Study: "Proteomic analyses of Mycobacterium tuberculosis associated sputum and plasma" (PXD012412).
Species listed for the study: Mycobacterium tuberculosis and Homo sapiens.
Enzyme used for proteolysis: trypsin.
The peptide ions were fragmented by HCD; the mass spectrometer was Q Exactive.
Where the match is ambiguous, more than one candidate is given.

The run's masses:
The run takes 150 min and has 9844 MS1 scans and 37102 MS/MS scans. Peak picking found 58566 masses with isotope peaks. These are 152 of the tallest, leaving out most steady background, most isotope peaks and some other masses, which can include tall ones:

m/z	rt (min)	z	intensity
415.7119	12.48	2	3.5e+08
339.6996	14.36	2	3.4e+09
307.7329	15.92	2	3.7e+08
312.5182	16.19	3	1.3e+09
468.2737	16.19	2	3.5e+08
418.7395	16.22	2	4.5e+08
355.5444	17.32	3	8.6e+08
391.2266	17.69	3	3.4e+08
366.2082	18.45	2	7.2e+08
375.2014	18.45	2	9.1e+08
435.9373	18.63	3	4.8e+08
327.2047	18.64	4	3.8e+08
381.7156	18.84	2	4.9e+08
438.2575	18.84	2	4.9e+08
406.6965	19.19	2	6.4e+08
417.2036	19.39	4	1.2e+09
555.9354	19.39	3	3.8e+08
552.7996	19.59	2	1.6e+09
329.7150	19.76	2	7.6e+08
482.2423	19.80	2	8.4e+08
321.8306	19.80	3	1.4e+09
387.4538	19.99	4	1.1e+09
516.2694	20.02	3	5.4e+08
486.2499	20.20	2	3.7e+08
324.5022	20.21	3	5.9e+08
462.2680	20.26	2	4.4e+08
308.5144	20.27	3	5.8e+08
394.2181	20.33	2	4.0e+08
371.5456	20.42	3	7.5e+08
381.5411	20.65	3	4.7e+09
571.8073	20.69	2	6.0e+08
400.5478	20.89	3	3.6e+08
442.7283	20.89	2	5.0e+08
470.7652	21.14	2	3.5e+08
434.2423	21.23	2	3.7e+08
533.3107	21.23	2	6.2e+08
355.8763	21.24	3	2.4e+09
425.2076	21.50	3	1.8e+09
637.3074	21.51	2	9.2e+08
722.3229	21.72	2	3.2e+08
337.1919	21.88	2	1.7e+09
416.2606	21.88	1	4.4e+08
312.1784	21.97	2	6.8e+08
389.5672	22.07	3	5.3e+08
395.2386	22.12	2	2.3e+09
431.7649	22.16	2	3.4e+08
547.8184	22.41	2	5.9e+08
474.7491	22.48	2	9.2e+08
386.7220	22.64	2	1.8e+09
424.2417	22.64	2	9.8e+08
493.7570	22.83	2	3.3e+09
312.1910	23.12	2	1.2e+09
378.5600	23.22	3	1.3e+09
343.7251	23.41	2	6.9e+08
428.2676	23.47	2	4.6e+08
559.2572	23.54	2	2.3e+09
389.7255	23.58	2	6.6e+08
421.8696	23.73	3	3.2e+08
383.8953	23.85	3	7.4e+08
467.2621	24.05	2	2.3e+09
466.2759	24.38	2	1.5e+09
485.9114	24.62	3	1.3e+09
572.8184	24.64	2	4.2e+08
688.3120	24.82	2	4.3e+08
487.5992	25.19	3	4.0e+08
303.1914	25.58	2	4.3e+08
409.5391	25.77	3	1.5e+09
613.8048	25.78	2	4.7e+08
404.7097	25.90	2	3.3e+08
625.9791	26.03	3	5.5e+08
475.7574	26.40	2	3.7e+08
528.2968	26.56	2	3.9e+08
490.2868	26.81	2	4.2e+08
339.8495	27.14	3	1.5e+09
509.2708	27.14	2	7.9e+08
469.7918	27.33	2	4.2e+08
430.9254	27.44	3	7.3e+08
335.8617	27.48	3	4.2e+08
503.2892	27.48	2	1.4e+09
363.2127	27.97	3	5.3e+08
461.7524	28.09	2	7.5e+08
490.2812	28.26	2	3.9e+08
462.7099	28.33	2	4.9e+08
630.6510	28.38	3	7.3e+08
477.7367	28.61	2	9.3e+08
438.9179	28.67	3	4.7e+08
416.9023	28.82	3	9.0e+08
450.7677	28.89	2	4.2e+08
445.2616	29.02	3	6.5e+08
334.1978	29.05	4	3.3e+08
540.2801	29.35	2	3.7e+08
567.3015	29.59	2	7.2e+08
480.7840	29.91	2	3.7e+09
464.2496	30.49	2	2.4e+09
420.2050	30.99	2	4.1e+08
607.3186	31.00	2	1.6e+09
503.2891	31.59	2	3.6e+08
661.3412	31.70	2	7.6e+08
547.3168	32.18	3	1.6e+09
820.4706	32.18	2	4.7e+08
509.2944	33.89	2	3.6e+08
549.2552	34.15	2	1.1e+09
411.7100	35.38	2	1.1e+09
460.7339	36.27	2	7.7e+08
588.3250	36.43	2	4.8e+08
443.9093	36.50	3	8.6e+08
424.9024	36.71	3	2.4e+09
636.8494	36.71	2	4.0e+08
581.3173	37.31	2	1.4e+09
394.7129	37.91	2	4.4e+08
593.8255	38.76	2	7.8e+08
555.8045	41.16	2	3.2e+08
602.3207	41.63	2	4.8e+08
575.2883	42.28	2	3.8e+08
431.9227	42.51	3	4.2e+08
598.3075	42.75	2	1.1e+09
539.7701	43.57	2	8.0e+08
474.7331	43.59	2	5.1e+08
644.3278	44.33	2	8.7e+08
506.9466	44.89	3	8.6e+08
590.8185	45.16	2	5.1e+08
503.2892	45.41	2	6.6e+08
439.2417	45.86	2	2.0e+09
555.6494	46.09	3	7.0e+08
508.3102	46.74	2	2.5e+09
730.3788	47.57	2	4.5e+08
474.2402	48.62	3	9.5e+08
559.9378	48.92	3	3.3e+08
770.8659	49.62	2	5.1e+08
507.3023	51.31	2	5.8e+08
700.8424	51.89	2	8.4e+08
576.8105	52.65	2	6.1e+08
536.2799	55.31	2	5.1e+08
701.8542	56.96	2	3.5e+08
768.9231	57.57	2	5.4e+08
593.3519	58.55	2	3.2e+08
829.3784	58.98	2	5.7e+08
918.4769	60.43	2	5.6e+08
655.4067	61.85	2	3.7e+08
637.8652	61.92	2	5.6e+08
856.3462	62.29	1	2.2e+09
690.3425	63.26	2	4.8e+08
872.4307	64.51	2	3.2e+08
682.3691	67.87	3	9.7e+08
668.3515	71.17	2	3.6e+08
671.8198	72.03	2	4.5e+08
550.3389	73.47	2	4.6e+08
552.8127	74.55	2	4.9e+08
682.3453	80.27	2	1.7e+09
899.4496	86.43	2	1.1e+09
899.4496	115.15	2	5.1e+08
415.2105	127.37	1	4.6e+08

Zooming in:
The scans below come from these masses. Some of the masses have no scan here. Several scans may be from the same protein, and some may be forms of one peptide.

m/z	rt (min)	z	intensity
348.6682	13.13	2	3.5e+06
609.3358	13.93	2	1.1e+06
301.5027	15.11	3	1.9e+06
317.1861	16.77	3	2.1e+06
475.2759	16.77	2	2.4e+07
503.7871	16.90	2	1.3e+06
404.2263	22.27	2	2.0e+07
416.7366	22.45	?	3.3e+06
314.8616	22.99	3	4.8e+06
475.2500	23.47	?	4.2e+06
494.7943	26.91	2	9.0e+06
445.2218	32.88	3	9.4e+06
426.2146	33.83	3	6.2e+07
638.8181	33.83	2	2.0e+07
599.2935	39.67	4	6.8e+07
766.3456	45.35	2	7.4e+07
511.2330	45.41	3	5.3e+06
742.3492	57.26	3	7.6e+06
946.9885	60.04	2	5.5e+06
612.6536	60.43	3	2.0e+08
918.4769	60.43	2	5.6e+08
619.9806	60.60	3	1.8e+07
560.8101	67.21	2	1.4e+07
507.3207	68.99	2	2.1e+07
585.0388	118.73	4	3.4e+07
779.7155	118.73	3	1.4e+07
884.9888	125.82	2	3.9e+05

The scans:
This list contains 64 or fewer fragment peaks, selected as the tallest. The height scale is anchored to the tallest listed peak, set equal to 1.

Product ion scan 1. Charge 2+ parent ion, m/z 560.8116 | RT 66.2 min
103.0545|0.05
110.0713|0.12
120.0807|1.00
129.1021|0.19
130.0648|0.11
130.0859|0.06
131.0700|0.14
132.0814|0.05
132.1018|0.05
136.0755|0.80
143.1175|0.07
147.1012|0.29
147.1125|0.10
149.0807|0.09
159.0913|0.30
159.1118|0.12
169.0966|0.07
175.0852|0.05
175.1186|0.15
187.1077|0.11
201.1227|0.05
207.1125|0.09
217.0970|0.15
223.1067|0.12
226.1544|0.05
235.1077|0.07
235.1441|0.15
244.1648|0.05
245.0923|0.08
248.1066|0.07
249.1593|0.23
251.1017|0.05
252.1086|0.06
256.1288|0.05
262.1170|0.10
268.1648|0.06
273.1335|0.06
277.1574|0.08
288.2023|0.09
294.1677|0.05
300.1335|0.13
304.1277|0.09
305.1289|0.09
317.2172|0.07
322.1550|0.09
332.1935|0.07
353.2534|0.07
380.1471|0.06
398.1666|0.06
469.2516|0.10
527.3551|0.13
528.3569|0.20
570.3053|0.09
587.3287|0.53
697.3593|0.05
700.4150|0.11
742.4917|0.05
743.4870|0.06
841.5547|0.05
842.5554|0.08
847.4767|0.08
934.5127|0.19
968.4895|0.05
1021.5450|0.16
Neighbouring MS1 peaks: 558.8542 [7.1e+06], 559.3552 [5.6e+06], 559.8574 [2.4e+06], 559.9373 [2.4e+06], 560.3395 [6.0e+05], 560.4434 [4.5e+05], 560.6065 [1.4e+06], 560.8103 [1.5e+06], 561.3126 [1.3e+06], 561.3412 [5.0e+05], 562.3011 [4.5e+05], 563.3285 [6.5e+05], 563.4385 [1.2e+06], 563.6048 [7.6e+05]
Labelled peaks: no assignments
Proposed sequence: not identified

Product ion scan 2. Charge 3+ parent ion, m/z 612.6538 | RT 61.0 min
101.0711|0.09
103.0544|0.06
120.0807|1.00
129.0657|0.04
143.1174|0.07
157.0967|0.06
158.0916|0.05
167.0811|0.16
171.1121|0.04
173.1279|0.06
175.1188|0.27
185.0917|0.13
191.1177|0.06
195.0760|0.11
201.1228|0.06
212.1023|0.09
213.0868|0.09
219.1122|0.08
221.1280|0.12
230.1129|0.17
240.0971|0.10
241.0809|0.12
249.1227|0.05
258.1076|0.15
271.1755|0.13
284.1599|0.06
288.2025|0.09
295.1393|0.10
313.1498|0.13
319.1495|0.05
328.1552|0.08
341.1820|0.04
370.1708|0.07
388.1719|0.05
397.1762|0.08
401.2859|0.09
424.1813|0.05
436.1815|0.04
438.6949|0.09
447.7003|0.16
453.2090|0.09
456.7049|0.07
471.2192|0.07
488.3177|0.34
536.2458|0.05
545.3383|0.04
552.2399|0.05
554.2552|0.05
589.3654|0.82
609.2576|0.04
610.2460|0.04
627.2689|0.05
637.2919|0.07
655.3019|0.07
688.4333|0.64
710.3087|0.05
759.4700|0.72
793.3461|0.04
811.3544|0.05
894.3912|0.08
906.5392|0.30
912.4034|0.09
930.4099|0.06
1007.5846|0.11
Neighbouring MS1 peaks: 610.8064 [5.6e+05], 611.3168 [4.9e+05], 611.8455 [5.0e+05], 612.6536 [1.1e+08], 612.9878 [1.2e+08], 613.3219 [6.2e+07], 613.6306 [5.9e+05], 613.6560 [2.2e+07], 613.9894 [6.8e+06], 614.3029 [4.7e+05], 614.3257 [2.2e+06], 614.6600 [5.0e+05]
Labelled peaks: 175.1188 -> y1 +R, 288.2025 -> y2 +L, 401.2859 -> y3 +I, 488.3177 -> y4 +S, 589.3654 -> y5 +T, 688.4333 -> y6 +V, 759.4700 -> y7 +A, 906.5392 -> y8 +F, 1007.5846 -> y9 +T, 258.1076 -> b2 +QE, 627.2689 -> b6, 930.4099 -> b9 +TTT, 158.0916 -> y1-NH3, 271.1755 -> y2-NH3, 240.0971 -> b2-H2O, 241.0809 -> b2-NH3, 424.1813 -> b4-H2O, 552.2399 -> b5-H2O, 609.2576 -> b6-H2O, 610.2460 -> b6-NH3, 710.3087 -> b7-H2O, 811.3544 -> b8-H2O, 912.4034 -> b9-H2O, 101.0711 -> a1, 230.1129 -> a2, 143.1174 -> int(AV-CO), 157.0967 -> int(PS-CO), 167.0811 -> int(PS-H2O), 171.1121 -> int(AV), 173.1279 -> int(VT-CO), 185.0917 -> int(PS), 191.1177 -> int(FA-CO), 201.1228 -> int(VT), 219.1122 -> int(FA), 221.1280 -> int(TF-CO), 249.1227 -> int(TF), 295.1393 -> int(PSQ-H2O), 313.1498 -> int(PSQ), 370.1708 -> int(PSQG), 471.2192 -> int(PSQGT), 120.0807 -> Imm-F
Proposed sequence: QEPSQGTTTFAVTSILR (prob. 0.99)

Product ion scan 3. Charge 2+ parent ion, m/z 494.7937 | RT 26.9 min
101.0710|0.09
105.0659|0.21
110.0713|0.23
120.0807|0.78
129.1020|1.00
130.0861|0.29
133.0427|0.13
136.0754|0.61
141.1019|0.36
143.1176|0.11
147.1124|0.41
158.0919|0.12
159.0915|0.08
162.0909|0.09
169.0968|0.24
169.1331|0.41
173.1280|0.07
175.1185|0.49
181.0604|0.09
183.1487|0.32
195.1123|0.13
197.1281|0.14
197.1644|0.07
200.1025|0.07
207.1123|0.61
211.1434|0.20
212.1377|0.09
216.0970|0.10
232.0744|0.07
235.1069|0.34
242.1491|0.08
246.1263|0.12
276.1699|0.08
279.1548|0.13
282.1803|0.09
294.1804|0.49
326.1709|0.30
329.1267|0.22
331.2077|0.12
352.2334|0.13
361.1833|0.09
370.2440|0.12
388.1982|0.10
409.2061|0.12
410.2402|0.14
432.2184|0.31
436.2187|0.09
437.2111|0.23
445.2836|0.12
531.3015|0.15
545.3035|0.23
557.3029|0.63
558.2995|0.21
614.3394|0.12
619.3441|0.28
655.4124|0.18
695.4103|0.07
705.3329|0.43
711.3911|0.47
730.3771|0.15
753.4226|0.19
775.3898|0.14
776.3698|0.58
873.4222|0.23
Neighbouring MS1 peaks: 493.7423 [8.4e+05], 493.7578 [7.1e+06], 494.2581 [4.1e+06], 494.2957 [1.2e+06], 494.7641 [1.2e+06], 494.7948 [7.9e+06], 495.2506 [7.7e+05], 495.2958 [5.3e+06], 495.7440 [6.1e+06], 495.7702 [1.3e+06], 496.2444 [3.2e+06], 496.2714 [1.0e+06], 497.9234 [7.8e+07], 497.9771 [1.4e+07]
Labelled peaks: 147.1124 -> y1 +K, 294.1804 -> y2 +F, 409.2061 -> y3 +D, 619.3441 -> y5 +PL, 370.2440 -> b3 +KLQ, 695.4103 -> b6 +PLD, 129.1020 -> y1-H2O, 130.0861 -> y1-NH3, 276.1699 -> y2-H2O, 730.3771 -> y6-NH3, 352.2334 -> b3-H2O, 282.1803 -> b5-NH3++, 101.0710 -> Imm-Q, 120.0807 -> Imm-F
Proposed sequence: KLQPLDFK (prob. 0.95)

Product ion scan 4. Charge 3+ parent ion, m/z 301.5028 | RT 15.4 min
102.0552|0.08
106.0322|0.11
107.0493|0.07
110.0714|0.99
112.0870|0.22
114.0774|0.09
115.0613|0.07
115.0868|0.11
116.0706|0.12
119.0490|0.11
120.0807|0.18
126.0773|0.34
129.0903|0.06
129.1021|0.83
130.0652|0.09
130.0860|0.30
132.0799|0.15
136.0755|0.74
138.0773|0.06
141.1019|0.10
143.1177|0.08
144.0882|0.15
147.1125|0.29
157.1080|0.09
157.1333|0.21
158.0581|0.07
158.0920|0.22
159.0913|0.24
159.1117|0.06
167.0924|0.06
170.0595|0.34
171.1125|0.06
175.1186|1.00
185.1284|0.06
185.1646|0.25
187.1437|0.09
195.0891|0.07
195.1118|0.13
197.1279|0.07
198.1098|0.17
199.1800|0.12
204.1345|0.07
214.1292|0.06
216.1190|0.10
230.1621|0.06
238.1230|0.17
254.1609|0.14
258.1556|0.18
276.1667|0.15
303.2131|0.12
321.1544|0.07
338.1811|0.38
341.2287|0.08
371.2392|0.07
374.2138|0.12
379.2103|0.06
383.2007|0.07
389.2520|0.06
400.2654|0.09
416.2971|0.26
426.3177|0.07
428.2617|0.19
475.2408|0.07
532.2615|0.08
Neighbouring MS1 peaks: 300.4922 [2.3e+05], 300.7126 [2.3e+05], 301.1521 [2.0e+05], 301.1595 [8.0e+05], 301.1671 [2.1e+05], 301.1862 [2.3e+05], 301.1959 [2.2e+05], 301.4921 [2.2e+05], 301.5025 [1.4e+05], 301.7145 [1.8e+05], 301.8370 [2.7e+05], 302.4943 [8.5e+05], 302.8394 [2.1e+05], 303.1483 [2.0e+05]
Labelled peaks: 175.1186 -> y1 +R, 338.1811 -> y2 +Y, 475.2408 -> y3 +H, 238.1230 -> y3++, 532.2615 -> y4 +G, 258.1556 -> b2 +RT, 371.2392 -> b3 +L, 428.2617 -> b4 +G, 157.1080 -> y1-H2O, 158.0920 -> y1-NH3, 321.1544 -> y2-NH3, 230.1621 -> a2, 400.2654 -> a4, 110.0714 -> Imm-H, 112.0870 -> Imm-R-NH3, 136.0755 -> Imm-Y
Proposed sequence: RTLGHYR (prob. 0.99)

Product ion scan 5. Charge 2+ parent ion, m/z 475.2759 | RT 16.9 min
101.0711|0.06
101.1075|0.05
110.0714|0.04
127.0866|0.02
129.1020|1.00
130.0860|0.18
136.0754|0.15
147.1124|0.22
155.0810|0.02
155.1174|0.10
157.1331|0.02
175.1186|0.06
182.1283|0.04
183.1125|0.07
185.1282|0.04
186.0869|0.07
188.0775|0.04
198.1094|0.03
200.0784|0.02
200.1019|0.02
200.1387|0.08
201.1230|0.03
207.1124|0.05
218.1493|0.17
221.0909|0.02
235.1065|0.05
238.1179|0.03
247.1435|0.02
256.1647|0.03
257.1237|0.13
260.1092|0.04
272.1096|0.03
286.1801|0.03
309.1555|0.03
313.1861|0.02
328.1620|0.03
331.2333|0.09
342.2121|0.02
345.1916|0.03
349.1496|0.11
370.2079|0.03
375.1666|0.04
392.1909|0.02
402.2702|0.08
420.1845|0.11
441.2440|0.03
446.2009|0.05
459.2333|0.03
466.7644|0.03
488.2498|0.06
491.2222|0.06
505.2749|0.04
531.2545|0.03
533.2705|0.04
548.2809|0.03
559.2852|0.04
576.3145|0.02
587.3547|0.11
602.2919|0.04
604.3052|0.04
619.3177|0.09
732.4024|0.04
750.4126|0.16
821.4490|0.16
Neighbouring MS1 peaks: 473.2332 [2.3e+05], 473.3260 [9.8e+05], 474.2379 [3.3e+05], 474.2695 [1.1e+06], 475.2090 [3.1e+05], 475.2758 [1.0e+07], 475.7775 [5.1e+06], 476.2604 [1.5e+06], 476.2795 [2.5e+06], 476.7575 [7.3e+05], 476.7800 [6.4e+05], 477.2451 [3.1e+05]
Labelled peaks: 147.1124 -> y1 +K, 218.1493 -> y2 +A, 331.2333 -> y3 +L, 402.2702 -> y4 +A, 587.3547 -> y6 +GQ, 750.4126 -> y7 +Y, 821.4490 -> y8 +A, 200.1387 -> b2 +KA, 548.2809 -> b5 +YGQ, 619.3177 -> b6 +A, 732.4024 -> b7 +L, 129.1020 -> y1-H2O, 130.0860 -> y1-NH3, 201.1230 -> y2-NH3, 182.1283 -> b2-H2O, 183.1125 -> b2-NH3, 345.1916 -> b3-H2O, 531.2545 -> b5-NH3, 602.2919 -> b6-NH3, 101.1075 -> a1, 466.7644 -> p-NH3++, 157.1331 -> int(AL-CO), 185.1282 -> int(AL), 186.0869 -> int(GQ), 200.1019 -> int(QA), 207.1124 -> int(AY-CO), 221.0909 -> int(YG), 235.1065 -> int(AY), 256.1647 -> int(ALA), 257.1237 -> int(GQA), 313.1861 -> int(QAL), 349.1496 -> int(YGQ), 370.2079 -> int(GQAL), 420.1845 -> int(AYGQ), 101.0711 -> Imm-Q, 136.0754 -> Imm-Y
Proposed sequence: KAYGQALAK (prob. 0.99)

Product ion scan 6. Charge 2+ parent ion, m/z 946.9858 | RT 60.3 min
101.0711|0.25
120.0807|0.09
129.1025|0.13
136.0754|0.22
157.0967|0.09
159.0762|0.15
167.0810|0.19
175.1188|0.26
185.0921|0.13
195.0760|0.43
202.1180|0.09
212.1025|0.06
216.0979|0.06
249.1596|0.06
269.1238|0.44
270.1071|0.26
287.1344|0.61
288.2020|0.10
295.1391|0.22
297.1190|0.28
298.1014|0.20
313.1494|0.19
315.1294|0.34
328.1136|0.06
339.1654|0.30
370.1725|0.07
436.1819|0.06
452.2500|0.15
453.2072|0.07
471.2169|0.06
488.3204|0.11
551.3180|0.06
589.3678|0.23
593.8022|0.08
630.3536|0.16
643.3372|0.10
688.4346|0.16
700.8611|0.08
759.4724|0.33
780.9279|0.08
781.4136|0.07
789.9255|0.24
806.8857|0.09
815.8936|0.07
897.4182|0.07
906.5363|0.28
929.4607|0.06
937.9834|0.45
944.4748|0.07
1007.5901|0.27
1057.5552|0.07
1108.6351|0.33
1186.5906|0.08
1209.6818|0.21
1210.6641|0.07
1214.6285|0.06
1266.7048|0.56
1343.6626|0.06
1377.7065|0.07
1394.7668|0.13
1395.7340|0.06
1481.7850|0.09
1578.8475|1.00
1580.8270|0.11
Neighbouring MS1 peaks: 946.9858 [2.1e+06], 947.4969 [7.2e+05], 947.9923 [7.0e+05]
Compared with scan 2, this peptide measures about 57.02 Da heavier. The peaks in common include that scan's y1, y2, y4, y5, y6, y7, y8 and y9. Shifted by that mass: that scan's b2 to 315.1294.
Labelled peaks: 175.1188 -> y1 +R, 288.2020 -> y2 +L, 488.3204 -> y4 +SI, 589.3678 -> y5 +T, 688.4346 -> y6 +V, 759.4724 -> y7 +A, 906.5363 -> y8 +F, 1007.5901 -> y9 +T, 1108.6351 -> y10 +T, 1209.6818 -> y11 +T, 1266.7048 -> y12 +G, 1394.7668 -> y13 +Q, 1481.7850 -> y14 +S, 1578.8475 -> y15 +P, 789.9255 -> y15++, 315.1294 -> b2 +QE[+57.0215], 780.9279 -> y15-H2O++, 781.4136 -> y15-NH3++, 297.1190 -> b2-H2O, 298.1014 -> b2-NH3, 101.0711 -> a1, 287.1344 -> a2, 937.9834 -> p-H2O++, 157.0967 -> int(PS-CO), 159.0762 -> int(GT), 167.0810 -> int(PS-H2O), 185.0921 -> int(PS), 216.0979 -> int(SQ), 295.1391 -> int(PSQ-H2O), 313.1494 -> int(PSQ), 370.1725 -> int(PSQG), 471.2169 -> int(PSQGT), 120.0807 -> Imm-F
Proposed sequence: QE[+57.0215]PSQGTTTFAVTSILR (prob. 0.70); [+57.0215]-QEPSQGTTTFAVTSILR (prob. 0.05)
The doubt is over which residue is modified.

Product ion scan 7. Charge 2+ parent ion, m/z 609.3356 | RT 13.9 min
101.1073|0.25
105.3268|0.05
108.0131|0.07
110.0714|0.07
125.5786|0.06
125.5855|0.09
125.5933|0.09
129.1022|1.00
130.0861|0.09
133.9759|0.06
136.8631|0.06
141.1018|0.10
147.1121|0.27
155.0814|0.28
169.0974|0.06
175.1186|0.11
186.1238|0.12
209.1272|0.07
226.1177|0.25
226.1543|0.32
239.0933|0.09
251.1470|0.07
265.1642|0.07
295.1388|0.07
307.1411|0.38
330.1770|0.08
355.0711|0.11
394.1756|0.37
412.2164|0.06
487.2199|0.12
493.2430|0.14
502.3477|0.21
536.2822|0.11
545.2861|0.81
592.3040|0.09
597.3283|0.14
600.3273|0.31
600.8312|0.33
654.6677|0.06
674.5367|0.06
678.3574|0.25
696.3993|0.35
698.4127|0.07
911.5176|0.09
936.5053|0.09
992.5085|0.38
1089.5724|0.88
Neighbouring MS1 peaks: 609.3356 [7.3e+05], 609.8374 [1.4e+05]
Labelled peaks: 147.1121 -> y1 +K, 307.1411 -> y2 +C[+57.0215], 394.1756 -> y3 +S, 493.2430 -> y4 +V, 678.3574 -> y5 +K[+57.0215], 992.5085 -> y9, 1089.5724 -> y10 +P, 545.2861 -> y10++, 226.1543 -> b2 +KP, 911.5176 -> b9, 536.2822 -> b10++ +C[+57.0215], 129.1022 -> y1-H2O, 130.0861 -> y1-NH3, 209.1272 -> b2-NH3, 265.1642 -> b3-H2O, 101.1073 -> a1, 600.3273 -> p-H2O++, 600.8312 -> p-NH3++, 155.0814 -> int(PG), 226.1177 -> int(PGA), 412.2164 -> int(PGASV), 597.3283 -> int(PGASVK[+57.0215])
Proposed sequence: KPGASVK[+57.0215]VSC[+57.0215]K (prob. 0.75)

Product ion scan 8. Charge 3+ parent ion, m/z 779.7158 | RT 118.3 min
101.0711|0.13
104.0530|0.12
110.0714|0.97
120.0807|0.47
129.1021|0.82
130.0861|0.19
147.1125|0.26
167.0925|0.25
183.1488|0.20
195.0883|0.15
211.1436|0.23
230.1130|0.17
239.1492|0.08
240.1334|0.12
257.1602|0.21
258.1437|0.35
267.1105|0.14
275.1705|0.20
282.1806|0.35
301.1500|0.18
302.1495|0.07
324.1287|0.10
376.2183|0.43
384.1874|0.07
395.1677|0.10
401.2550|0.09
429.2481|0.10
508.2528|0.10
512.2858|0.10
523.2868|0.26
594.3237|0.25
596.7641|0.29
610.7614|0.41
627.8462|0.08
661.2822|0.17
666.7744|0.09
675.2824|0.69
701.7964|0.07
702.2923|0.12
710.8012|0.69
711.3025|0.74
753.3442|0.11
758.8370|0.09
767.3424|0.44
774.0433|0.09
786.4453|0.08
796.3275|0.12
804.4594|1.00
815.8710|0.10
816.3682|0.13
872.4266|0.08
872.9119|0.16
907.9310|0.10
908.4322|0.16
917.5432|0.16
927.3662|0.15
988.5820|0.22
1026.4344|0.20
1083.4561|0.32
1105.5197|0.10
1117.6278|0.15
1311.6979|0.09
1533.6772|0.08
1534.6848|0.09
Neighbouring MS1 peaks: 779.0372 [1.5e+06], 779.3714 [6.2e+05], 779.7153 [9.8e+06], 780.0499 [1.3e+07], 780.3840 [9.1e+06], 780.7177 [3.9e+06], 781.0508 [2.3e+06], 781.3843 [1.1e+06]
Labelled peaks: 147.1125 -> y1 +K, 275.1705 -> y2 +Q, 376.2183 -> y3 +T, 523.2868 -> y4 +F, 594.3237 -> y5 +A, 804.4594 -> y7 +PL, 917.5432 -> y8 +L, 988.5820 -> y9 +A, 1117.6278 -> y10 +E, 627.8462 -> y11++ +H, 1311.6979 -> y12 +G, 301.1500 -> b3 +KGD, 796.3275 -> b7, 927.3662 -> b8 +M, 1026.4344 -> b9 +V, 1083.4561 -> b10 +G, 610.7614 -> b11++ +H, 675.2824 -> b12++ +E, 710.8012 -> b13++ +A, 1533.6772 -> b14 +L, 767.3424 -> b14++, 815.8710 -> b15++ +P, 907.9310 -> b17++ +LA, 129.1021 -> y1-H2O, 130.0861 -> y1-NH3, 257.1602 -> y2-H2O, 258.1437 -> y2-NH3, 786.4453 -> y7-H2O, 384.1874 -> b4-H2O, 666.7744 -> b12-NH3++, 701.7964 -> b13-H2O++, 702.2923 -> b13-NH3++, 758.8370 -> b14-NH3++, 774.0433 -> p-NH3+++, 167.0925 -> int(GH-CO), 183.1488 -> int(LP-CO), 195.0883 -> int(GH), 211.1436 -> int(LP), 230.1130 -> int(TQ), 267.1105 -> int(HE), 282.1806 -> int(ALP), 324.1287 -> int(GHE), 395.1677 -> int(GHEA), 429.2481 -> int(PLAF), 101.0711 -> Imm-Q, 104.0530 -> Imm-M, 110.0714 -> Imm-H, 120.0807 -> Imm-F, 711.3025 -> b13++ isotope, 816.3682 -> b15++ isotope, 908.4322 -> b17++ isotope, 1534.6848 -> b14 isotope
Proposed sequence: KGDTFSC[+57.0215]MVGHEALPLAFTQK (prob. 0.99)

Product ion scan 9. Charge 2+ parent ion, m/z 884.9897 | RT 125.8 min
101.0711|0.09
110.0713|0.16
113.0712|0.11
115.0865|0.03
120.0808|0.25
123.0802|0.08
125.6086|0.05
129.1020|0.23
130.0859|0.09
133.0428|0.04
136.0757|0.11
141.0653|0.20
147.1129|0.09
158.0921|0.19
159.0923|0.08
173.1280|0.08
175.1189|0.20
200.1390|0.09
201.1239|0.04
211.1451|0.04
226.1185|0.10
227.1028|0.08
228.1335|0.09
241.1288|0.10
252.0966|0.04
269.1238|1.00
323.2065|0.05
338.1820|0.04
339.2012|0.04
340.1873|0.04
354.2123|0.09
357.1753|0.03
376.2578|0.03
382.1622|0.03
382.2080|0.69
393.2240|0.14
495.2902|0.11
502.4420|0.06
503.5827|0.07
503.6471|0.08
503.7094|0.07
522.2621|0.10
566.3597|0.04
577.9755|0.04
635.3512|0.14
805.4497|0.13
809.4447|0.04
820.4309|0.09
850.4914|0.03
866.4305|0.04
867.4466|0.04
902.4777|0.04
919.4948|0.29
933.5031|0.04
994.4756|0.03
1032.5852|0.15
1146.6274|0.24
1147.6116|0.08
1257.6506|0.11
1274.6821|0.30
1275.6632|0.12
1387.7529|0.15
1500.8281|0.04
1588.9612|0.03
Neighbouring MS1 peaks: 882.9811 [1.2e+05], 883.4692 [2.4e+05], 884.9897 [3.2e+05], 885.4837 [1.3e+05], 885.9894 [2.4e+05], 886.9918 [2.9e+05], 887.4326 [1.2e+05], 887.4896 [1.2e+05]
Labelled peaks: 175.1189 -> y1 +R, 393.2240 -> y3 +AF, 522.2621 -> y4 +E, 635.3512 -> y5 +I, 805.4497 -> y7 +GI, 919.4948 -> y8 +N, 1032.5852 -> y9 +I, 1146.6274 -> y10 +N, 1274.6821 -> y11 +Q, 1387.7529 -> y12 +L, 1500.8281 -> y13 +L, 141.0653 -> b1 +[+43.0058]-P, 269.1238 -> b2 +Q, 382.2080 -> b3 +L, 495.2902 -> b4 +L, 850.4914 -> b7 +QNI, 158.0921 -> y1-NH3, 902.4777 -> y8-NH3, 1257.6506 -> y11-NH3, 252.0966 -> b2-NH3, 113.0712 -> a1, 241.1288 -> a2, 354.2123 -> a3, 200.1390 -> int(NI-CO), 228.1335 -> int(NI), 101.0711 -> Imm-Q, 120.0808 -> Imm-F
Proposed sequence: [+43.0058]-PQLLQNINGIIEAFR (prob. 0.85)

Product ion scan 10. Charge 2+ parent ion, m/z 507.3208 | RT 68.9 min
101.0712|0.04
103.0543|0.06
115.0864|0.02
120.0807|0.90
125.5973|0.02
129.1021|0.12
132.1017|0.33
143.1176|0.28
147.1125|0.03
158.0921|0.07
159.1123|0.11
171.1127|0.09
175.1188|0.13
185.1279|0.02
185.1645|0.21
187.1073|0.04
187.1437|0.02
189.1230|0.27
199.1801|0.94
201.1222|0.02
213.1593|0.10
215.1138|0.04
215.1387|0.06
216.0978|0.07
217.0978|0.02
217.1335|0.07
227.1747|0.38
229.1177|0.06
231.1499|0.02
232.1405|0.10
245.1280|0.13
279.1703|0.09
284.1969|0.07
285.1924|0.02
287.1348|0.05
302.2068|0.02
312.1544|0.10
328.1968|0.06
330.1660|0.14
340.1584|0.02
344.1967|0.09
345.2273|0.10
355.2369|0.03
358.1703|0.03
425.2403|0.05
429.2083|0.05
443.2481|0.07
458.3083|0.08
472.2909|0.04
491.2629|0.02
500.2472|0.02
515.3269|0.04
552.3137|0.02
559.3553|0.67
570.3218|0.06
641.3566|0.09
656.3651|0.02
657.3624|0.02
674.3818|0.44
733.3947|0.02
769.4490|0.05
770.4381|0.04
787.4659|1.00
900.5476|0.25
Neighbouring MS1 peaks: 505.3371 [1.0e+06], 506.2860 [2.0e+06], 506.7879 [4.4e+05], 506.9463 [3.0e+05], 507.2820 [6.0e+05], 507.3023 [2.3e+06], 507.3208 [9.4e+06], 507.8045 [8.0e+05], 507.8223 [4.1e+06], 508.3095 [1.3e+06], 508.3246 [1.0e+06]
Labelled peaks: 175.1188 -> y1 +R, 232.1405 -> y2 +G, 345.2273 -> y3 +L, 458.3083 -> y4 +L, 559.3553 -> y5 +T, 674.3818 -> y6 +D, 787.4659 -> y7 +L, 900.5476 -> y8 +L, 227.1747 -> b2 +IL, 158.0921 -> y1-NH3, 215.1138 -> y2-NH3, 328.1968 -> y3-NH3, 656.3651 -> y6-H2O, 769.4490 -> y7-H2O, 770.4381 -> y7-NH3, 199.1801 -> a2, 143.1176 -> int(LG-CO), 171.1127 -> int(LG), 187.1437 -> int(TL-CO), 201.1222 -> int(LD-CO), 215.1387 -> int(TL), 229.1177 -> int(LD), 284.1969 -> int(LLG), 312.1544 -> int(LDT-H2O), 330.1660 -> int(LDT), 443.2481 -> int(LLDT)
Proposed sequence: ILLDTLLGR (prob. 0.99)

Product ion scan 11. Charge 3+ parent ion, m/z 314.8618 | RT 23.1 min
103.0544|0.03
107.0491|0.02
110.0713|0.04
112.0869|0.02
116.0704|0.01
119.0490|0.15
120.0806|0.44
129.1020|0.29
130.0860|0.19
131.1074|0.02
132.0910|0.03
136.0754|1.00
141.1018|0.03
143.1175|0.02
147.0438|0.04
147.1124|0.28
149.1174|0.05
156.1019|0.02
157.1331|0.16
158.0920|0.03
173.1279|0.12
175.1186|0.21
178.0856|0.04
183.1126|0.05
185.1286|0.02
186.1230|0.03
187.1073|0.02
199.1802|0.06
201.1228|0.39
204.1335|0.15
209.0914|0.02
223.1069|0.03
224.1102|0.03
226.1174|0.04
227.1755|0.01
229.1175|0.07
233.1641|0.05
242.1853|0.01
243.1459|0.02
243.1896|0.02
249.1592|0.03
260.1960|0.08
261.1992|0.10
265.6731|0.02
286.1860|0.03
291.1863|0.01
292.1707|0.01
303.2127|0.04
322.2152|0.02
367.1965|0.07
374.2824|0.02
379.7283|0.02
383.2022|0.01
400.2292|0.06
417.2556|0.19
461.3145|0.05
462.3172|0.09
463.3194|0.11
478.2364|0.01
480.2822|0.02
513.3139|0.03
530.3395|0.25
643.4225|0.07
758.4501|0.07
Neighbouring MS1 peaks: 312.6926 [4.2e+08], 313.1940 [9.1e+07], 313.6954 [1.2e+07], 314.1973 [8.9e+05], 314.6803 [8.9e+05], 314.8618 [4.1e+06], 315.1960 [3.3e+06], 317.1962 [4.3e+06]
Labelled peaks: 175.1186 -> y1 +R, 303.2127 -> y2 +K, 417.2556 -> y3 +N, 530.3395 -> y4 +I, 265.6731 -> y4++, 643.4225 -> y5 +L, 322.2152 -> y5++, 758.4501 -> y6 +D, 379.7283 -> y6++, 185.1286 -> b2 +AL, 158.0920 -> y1-NH3, 286.1860 -> y2-NH3, 400.2292 -> y3-NH3, 513.3139 -> y4-NH3, 157.1331 -> a2, 112.0869 -> Imm-R-NH3
Proposed sequence: ALDLINKR (prob. 0.99)

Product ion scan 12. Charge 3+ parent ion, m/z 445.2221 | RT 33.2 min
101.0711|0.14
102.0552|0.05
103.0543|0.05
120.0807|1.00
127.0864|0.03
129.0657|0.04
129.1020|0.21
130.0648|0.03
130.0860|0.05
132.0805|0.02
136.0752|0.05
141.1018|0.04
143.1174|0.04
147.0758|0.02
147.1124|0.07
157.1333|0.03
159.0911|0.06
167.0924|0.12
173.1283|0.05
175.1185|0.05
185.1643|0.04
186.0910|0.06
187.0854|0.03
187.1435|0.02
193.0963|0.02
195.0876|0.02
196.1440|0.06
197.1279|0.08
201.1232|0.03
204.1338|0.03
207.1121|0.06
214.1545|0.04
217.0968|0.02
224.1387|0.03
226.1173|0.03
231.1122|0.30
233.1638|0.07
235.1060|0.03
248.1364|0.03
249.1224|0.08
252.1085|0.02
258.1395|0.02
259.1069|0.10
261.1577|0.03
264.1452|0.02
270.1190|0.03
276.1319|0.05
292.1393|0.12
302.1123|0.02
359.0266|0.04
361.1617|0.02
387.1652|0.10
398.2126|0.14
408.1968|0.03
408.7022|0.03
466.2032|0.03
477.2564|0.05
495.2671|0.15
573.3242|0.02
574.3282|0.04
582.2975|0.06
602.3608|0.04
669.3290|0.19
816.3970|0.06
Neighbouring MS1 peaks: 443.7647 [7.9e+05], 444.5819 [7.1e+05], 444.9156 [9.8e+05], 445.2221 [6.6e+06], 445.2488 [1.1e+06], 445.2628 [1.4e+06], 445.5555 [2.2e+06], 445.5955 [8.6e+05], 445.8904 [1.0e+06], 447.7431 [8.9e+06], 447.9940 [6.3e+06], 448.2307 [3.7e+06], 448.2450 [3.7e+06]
Labelled peaks: 147.1124 -> y1 +K, 204.1338 -> y2 +G, 398.2126 -> y3 +H[+57.0215], 495.2671 -> y4 +P, 248.1364 -> y4++, 582.2975 -> y5 +S, 669.3290 -> y6 +S, 816.3970 -> y7 +F, 408.7022 -> y7++, 129.1020 -> y1-H2O, 130.0860 -> y1-NH3, 477.2564 -> y4-H2O, 259.1069 -> b2-H2O, 387.1652 -> b3-H2O, 102.0552 -> a1, 249.1224 -> a2, 207.1121 -> int(FS-CO), 217.0968 -> int(FS-H2O), 233.1638 -> int(LF-CO), 235.1060 -> int(FS), 252.1085 -> int(H[+57.0215]G), 261.1577 -> int(LF), 264.1452 -> int(PH[+57.0215]-CO), 276.1319 -> int(FQ), 292.1393 -> int(PH[+57.0215]), 466.2032 -> int(SSPH[+57.0215]), 101.0711 -> Imm-Q, 120.0807 -> Imm-F
Proposed sequence: EFQLFSSPH[+57.0215]GK (prob. 0.75)

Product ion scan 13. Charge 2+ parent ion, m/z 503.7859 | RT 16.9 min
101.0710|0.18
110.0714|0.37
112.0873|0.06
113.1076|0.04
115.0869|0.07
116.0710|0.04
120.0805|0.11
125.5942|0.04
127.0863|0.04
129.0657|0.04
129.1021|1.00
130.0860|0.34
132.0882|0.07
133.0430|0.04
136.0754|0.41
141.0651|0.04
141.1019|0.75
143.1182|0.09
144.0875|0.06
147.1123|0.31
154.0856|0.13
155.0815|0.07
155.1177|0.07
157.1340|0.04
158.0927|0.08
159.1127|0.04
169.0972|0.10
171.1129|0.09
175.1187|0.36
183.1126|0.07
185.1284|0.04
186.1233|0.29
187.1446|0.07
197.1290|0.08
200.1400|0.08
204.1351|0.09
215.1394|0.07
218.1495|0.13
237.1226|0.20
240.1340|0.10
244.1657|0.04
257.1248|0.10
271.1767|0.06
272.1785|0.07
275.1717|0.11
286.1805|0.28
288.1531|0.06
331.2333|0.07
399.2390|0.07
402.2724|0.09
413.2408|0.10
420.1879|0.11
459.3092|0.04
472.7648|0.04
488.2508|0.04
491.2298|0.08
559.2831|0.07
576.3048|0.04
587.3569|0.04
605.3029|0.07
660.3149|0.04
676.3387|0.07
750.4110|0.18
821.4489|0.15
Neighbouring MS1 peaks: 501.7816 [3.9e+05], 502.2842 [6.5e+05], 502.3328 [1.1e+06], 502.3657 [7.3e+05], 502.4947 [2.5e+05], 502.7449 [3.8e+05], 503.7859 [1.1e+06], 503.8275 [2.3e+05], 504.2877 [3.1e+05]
Labelled peaks: 147.1123 -> y1 +K, 218.1495 -> y2 +A, 331.2333 -> y3 +L, 402.2724 -> y4 +A, 750.4110 -> y7 +YGQ, 821.4489 -> y8 +A, 186.1233 -> b1 +[+57.0215]-K, 605.3029 -> b5, 676.3387 -> b6 +A, 129.1021 -> y1-H2O, 130.0860 -> y1-NH3, 200.1400 -> y2-H2O, 240.1340 -> b2-NH3, 257.1248 -> int(GQA), 420.1879 -> int(AYGQ), 101.0710 -> Imm-Q, 136.0754 -> Imm-Y
Proposed sequence: [+57.0215]-KAYGQALAK (prob. 0.45); K[+57.0215]AYGQALAK (prob. 0.40)
The doubt is over which residue is modified.

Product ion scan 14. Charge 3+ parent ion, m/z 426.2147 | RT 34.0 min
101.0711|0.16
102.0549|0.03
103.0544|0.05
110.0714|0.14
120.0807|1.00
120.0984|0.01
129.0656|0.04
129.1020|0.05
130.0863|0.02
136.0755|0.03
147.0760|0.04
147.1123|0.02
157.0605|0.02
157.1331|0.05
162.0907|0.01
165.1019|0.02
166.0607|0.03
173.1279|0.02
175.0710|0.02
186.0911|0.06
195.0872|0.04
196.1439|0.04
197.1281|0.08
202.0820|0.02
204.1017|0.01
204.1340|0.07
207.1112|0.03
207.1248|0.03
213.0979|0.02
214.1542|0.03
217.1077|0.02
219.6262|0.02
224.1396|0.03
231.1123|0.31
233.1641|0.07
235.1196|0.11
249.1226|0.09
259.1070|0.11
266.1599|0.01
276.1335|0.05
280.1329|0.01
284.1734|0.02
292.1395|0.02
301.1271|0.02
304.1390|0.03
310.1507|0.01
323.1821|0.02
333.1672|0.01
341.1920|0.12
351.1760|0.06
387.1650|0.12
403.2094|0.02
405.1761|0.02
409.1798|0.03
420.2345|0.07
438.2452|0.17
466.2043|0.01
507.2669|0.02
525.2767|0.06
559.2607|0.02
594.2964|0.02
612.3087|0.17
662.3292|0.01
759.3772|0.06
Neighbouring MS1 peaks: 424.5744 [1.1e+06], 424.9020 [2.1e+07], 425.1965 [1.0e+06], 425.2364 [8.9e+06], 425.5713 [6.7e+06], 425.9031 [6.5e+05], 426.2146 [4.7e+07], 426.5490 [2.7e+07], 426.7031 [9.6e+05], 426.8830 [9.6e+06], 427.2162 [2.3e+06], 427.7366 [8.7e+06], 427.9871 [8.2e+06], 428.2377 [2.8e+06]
Labelled peaks: 147.1123 -> y1 +K, 204.1340 -> y2 +G, 341.1920 -> y3 +H, 438.2452 -> y4 +P, 219.6262 -> y4++, 525.2767 -> y5 +S, 612.3087 -> y6 +S, 759.3772 -> y7 +F, 405.1761 -> b3 +EFQ, 129.1020 -> y1-H2O, 130.0863 -> y1-NH3, 323.1821 -> y3-H2O, 420.2345 -> y4-H2O, 507.2669 -> y5-H2O, 594.2964 -> y6-H2O, 259.1070 -> b2-H2O, 387.1650 -> b3-H2O, 102.0549 -> a1, 249.1226 -> a2, 147.0760 -> int(SS-CO), 157.0605 -> int(SS-H2O), 175.0710 -> int(SS), 195.0872 -> int(HG), 207.1248 -> int(PH-CO), 235.1196 -> int(PH), 276.1335 -> int(FQ), 292.1395 -> int(PHG), 409.1798 -> int(SSPH), 101.0711 -> Imm-Q, 110.0714 -> Imm-H, 120.0807 -> Imm-F
Proposed sequence: EFQLFSSPHGK (prob. 0.99)

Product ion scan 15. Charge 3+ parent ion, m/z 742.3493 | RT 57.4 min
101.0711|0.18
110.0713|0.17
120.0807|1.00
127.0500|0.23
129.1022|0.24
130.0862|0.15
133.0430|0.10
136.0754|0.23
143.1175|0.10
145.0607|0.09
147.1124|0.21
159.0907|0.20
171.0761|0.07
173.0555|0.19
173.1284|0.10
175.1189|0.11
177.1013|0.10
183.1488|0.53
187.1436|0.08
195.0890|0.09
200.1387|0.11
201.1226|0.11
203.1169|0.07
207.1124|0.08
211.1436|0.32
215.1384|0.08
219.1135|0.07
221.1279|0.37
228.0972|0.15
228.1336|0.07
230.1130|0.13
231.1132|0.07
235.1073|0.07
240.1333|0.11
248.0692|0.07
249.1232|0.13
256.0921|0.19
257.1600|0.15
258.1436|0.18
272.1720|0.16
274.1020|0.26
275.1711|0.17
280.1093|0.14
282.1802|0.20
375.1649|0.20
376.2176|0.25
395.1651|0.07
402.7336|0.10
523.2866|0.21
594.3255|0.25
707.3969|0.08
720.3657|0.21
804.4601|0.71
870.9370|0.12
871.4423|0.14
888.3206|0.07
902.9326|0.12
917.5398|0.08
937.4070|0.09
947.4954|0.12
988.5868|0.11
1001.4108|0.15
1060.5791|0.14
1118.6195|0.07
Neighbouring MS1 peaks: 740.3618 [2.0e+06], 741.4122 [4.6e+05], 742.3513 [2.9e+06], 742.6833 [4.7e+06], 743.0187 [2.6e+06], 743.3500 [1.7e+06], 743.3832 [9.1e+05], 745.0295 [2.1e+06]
Relative to scan 8, the neutral mass is about 112.10 Da lighter. Recurring here: that scan's y1, y2, y3, y4, y5, y7, y8 and y9.
Labelled peaks: 147.1124 -> y1 +K, 275.1711 -> y2 +Q, 376.2176 -> y3 +T, 523.2866 -> y4 +F, 594.3255 -> y5 +A, 804.4601 -> y7 +PL, 402.7336 -> y7++, 917.5398 -> y8 +L, 988.5868 -> y9 +A, 902.9326 -> y16++, 173.0555 -> b2 +GD, 274.1020 -> b3 +T, 129.1022 -> y1-H2O, 130.0862 -> y1-NH3, 257.1600 -> y2-H2O, 258.1436 -> y2-NH3, 870.9370 -> y16-CH4SO++, 256.0921 -> b3-H2O, 145.0607 -> a2, 183.1488 -> int(LP-CO), 195.0890 -> int(GH), 207.1124 -> int(FS-CO), 211.1436 -> int(LP), 219.1135 -> int(AF), 221.1279 -> int(TF-CO), 230.1130 -> int(TQ), 231.1132 -> int(TF-H2O), 235.1073 -> int(FS), 248.0692 -> int(SC[+57.0215]), 249.1232 -> int(TF), 282.1802 -> int(ALP), 395.1651 -> int(GHEA), 101.0711 -> Imm-Q, 110.0713 -> Imm-H, 120.0807 -> Imm-F, 133.0430 -> Imm-C(cam), 871.4423 -> y16-CH4SO++ isotope
Proposed sequence: GDTFSC[+57.0215]M[+15.9949]VGHEALPLAFTQK (prob. 0.98)

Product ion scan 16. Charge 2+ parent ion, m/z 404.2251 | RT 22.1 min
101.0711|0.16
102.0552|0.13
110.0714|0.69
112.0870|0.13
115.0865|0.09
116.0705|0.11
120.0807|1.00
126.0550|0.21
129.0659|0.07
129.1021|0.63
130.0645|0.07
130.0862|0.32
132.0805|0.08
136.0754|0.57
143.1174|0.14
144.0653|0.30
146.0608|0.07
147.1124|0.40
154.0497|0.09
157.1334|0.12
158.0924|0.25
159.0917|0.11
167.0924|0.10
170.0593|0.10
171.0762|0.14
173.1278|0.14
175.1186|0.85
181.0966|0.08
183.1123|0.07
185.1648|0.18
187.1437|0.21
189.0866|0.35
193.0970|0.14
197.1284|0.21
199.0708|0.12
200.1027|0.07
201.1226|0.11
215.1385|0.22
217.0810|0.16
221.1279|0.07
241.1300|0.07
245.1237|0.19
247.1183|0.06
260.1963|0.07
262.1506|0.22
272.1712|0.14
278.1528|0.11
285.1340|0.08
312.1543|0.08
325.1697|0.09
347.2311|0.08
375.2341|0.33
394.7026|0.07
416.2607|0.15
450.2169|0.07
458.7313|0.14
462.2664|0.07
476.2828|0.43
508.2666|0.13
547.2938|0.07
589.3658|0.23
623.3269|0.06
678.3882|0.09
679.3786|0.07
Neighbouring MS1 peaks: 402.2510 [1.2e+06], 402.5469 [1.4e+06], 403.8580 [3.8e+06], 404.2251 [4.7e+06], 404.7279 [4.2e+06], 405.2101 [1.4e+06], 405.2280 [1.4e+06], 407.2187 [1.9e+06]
Labelled peaks: no assignments
Proposed sequence: no peptide assigned

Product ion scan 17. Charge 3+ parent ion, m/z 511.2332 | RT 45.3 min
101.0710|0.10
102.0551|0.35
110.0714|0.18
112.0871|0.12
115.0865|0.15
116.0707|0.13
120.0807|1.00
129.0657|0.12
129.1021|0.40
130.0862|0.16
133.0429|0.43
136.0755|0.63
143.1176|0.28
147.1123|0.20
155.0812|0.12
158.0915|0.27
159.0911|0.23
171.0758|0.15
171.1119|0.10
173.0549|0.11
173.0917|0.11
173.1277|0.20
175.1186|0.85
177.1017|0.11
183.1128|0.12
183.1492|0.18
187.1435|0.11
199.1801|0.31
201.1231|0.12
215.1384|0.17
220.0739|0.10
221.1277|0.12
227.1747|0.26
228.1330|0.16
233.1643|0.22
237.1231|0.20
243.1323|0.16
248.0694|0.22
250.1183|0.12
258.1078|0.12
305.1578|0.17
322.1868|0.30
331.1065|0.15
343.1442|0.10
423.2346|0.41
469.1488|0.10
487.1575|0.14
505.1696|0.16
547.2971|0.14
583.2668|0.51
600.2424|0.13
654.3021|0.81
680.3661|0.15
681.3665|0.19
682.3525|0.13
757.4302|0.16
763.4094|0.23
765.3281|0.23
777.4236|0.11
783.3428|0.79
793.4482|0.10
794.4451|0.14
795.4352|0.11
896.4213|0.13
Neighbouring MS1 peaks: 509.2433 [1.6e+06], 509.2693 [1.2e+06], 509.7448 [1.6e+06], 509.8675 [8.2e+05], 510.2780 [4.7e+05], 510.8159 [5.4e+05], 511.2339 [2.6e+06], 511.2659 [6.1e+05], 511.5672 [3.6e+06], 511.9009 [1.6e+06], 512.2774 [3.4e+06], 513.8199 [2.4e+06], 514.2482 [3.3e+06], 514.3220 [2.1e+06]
Labelled peaks: 175.1186 -> y1 +R, 322.1868 -> y2 +F, 423.2346 -> y3 +T, 583.2668 -> y4 +C[+57.0215], 654.3021 -> y5 +A, 783.3428 -> y6 +E, 896.4213 -> y7 +L, 248.0694 -> b2 +C[+57.0215]S, 158.0915 -> y1-NH3, 305.1578 -> y2-NH3, 765.3281 -> y6-H2O, 331.1065 -> b3-H2O, 505.1696 -> b5-H2O, 133.0429 -> a1, 220.0739 -> a2, 173.1277 -> int(SL-CO), 183.1128 -> int(SL-H2O), 199.1801 -> int(LL-CO), 201.1231 -> int(SL), 215.1384 -> int(LE-CO), 227.1747 -> int(LL), 243.1323 -> int(LE), 102.0551 -> Imm-E, 112.0871 -> Imm-R-NH3, 120.0807 -> Imm-F
Proposed sequence: C[+57.0215]STSSLLEAC[+57.0215]TFR (prob. 0.99)

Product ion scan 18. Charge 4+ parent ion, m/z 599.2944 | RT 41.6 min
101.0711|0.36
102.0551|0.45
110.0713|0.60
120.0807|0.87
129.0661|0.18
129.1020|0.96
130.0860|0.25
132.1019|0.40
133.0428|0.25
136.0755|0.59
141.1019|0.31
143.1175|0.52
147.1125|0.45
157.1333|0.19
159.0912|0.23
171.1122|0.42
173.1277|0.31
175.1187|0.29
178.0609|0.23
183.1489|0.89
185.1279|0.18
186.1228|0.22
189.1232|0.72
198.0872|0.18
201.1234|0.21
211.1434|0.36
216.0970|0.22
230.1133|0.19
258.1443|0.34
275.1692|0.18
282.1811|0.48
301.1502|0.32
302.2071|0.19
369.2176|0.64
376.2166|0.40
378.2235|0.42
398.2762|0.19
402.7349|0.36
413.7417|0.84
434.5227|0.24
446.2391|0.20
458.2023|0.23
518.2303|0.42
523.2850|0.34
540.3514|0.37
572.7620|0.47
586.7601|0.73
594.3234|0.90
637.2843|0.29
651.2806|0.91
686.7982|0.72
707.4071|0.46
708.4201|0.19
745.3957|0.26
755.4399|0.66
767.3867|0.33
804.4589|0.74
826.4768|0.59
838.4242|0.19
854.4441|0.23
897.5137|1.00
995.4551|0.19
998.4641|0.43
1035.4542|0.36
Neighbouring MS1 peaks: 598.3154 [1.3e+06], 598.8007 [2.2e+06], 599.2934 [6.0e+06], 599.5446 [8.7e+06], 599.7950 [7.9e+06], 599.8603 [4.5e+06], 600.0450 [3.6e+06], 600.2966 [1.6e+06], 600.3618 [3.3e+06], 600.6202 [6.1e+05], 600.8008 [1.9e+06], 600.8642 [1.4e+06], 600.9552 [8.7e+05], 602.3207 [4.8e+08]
Labelled peaks: 147.1125 -> y1 +K, 275.1692 -> y2 +Q, 376.2166 -> y3 +T, 523.2850 -> y4 +F, 594.3234 -> y5 +A, 707.4071 -> y6 +L, 804.4589 -> y7 +P, 402.7349 -> y7++, 186.1228 -> b2 +KG, 301.1502 -> b3 +D, 129.1020 -> y1-H2O, 130.0860 -> y1-NH3, 258.1443 -> y2-NH3, 282.1811 -> int(ALP), 101.0711 -> Imm-Q, 102.0551 -> Imm-E, 110.0713 -> Imm-H, 120.0807 -> Imm-F, 133.0428 -> Imm-C(cam)
Proposed sequence: KGDTFSC[+57.0215]MVGH[+57.0215]EALPLAFTQK (prob. 0.15); [+57.0215]-KGDTFSC[+57.0215]MVGHEALPLAFTQK (prob. 0.10); KGDTFSC[+57.0215]MVGHE[+57.0215]ALPLAFTQK (prob. 0.05)
The doubt is over which residue is modified.

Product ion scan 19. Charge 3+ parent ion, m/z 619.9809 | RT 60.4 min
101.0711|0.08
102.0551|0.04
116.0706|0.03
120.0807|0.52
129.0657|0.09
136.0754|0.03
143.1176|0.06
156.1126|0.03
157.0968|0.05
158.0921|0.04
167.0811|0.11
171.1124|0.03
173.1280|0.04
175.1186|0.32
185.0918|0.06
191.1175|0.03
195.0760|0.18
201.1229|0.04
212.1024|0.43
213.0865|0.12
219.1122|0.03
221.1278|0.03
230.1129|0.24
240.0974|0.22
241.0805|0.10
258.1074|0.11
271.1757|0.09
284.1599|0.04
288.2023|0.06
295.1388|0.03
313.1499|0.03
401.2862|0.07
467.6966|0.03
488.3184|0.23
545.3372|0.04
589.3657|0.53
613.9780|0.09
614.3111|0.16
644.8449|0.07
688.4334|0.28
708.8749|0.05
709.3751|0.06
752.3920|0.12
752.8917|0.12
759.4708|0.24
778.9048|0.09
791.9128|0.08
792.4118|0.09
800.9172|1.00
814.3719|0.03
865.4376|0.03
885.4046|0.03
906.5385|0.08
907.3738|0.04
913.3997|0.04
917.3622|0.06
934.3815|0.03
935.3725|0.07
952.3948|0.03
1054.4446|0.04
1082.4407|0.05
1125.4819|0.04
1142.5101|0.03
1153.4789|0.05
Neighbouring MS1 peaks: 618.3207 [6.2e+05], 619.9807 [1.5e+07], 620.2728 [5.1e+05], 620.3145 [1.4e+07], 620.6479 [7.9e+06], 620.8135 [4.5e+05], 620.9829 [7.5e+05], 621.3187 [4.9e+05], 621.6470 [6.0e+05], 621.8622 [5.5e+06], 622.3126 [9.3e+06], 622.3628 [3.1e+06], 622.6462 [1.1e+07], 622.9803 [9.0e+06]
Labelled peaks: no assignments
Proposed sequence: no reliable match

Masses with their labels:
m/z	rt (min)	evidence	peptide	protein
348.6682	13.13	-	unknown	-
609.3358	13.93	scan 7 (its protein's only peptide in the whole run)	KPGASVK[+57.0215]VSC[+57.0215]K (uncertain)	IGHV1-46 (or a close relative), if the peptide is right (rests on one peptide)
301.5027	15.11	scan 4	RTLGHYR	EPX
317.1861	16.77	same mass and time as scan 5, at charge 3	KAYGQALAK	TKT
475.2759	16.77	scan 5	KAYGQALAK	TKT
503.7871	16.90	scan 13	[+57.0215]-KAYGQALAK (site uncertain)	TKT
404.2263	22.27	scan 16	unknown	-
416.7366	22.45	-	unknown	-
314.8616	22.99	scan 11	ALDLINKR	HRG
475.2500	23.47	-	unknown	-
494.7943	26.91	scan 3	KLQPLDFK	SERPINC1
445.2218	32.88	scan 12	EFQLFSSPH[+57.0215]GK (uncertain)	TF, if the peptide is right
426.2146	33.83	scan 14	EFQLFSSPHGK	TF
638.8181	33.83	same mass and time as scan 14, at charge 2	EFQLFSSPHGK	TF
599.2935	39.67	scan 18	KGDTFSC[+57.0215]MVGH[+57.0215]EALPLAFTQK (only a guess)	IGHA1, if the peptide is right
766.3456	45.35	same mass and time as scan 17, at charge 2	C[+57.0215]STSSLLEAC[+57.0215]TFR	TF
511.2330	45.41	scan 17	C[+57.0215]STSSLLEAC[+57.0215]TFR	TF
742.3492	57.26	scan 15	GDTFSC[+57.0215]M[+15.9949]VGHEALPLAFTQK	IGHA1
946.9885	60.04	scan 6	QE[+57.0215]PSQGTTTFAVTSILR (uncertain)	IGHA1, if the peptide is right
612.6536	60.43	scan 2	QEPSQGTTTFAVTSILR	IGHA1
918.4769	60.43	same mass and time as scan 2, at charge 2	QEPSQGTTTFAVTSILR	IGHA1
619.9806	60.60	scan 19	unknown	-
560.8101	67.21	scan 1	unknown	-
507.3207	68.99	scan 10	ILLDTLLGR	SFTPB
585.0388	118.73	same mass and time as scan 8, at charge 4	KGDTFSC[+57.0215]MVGHEALPLAFTQK	IGHA1
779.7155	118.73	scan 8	KGDTFSC[+57.0215]MVGHEALPLAFTQK	IGHA1
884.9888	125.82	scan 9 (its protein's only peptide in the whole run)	[+43.0058]-PQLLQNINGIIEAFR	CRNN (rests on one peptide)

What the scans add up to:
- Scans 2, 8 and 15: 3 peptides of Immunoglobulin heavy constant alpha 1 (IGHA1, P01876). These scans cover residues 283-299 and 307-327 of its 398 residues. Scans 6 and 18 may belong here too.
- Scans 14 and 17: 2 peptides of Serotransferrin (TF, P02787). These scans cover residues 300-310 and 684-696 of its 698 residues. Scan 12 may belong here too.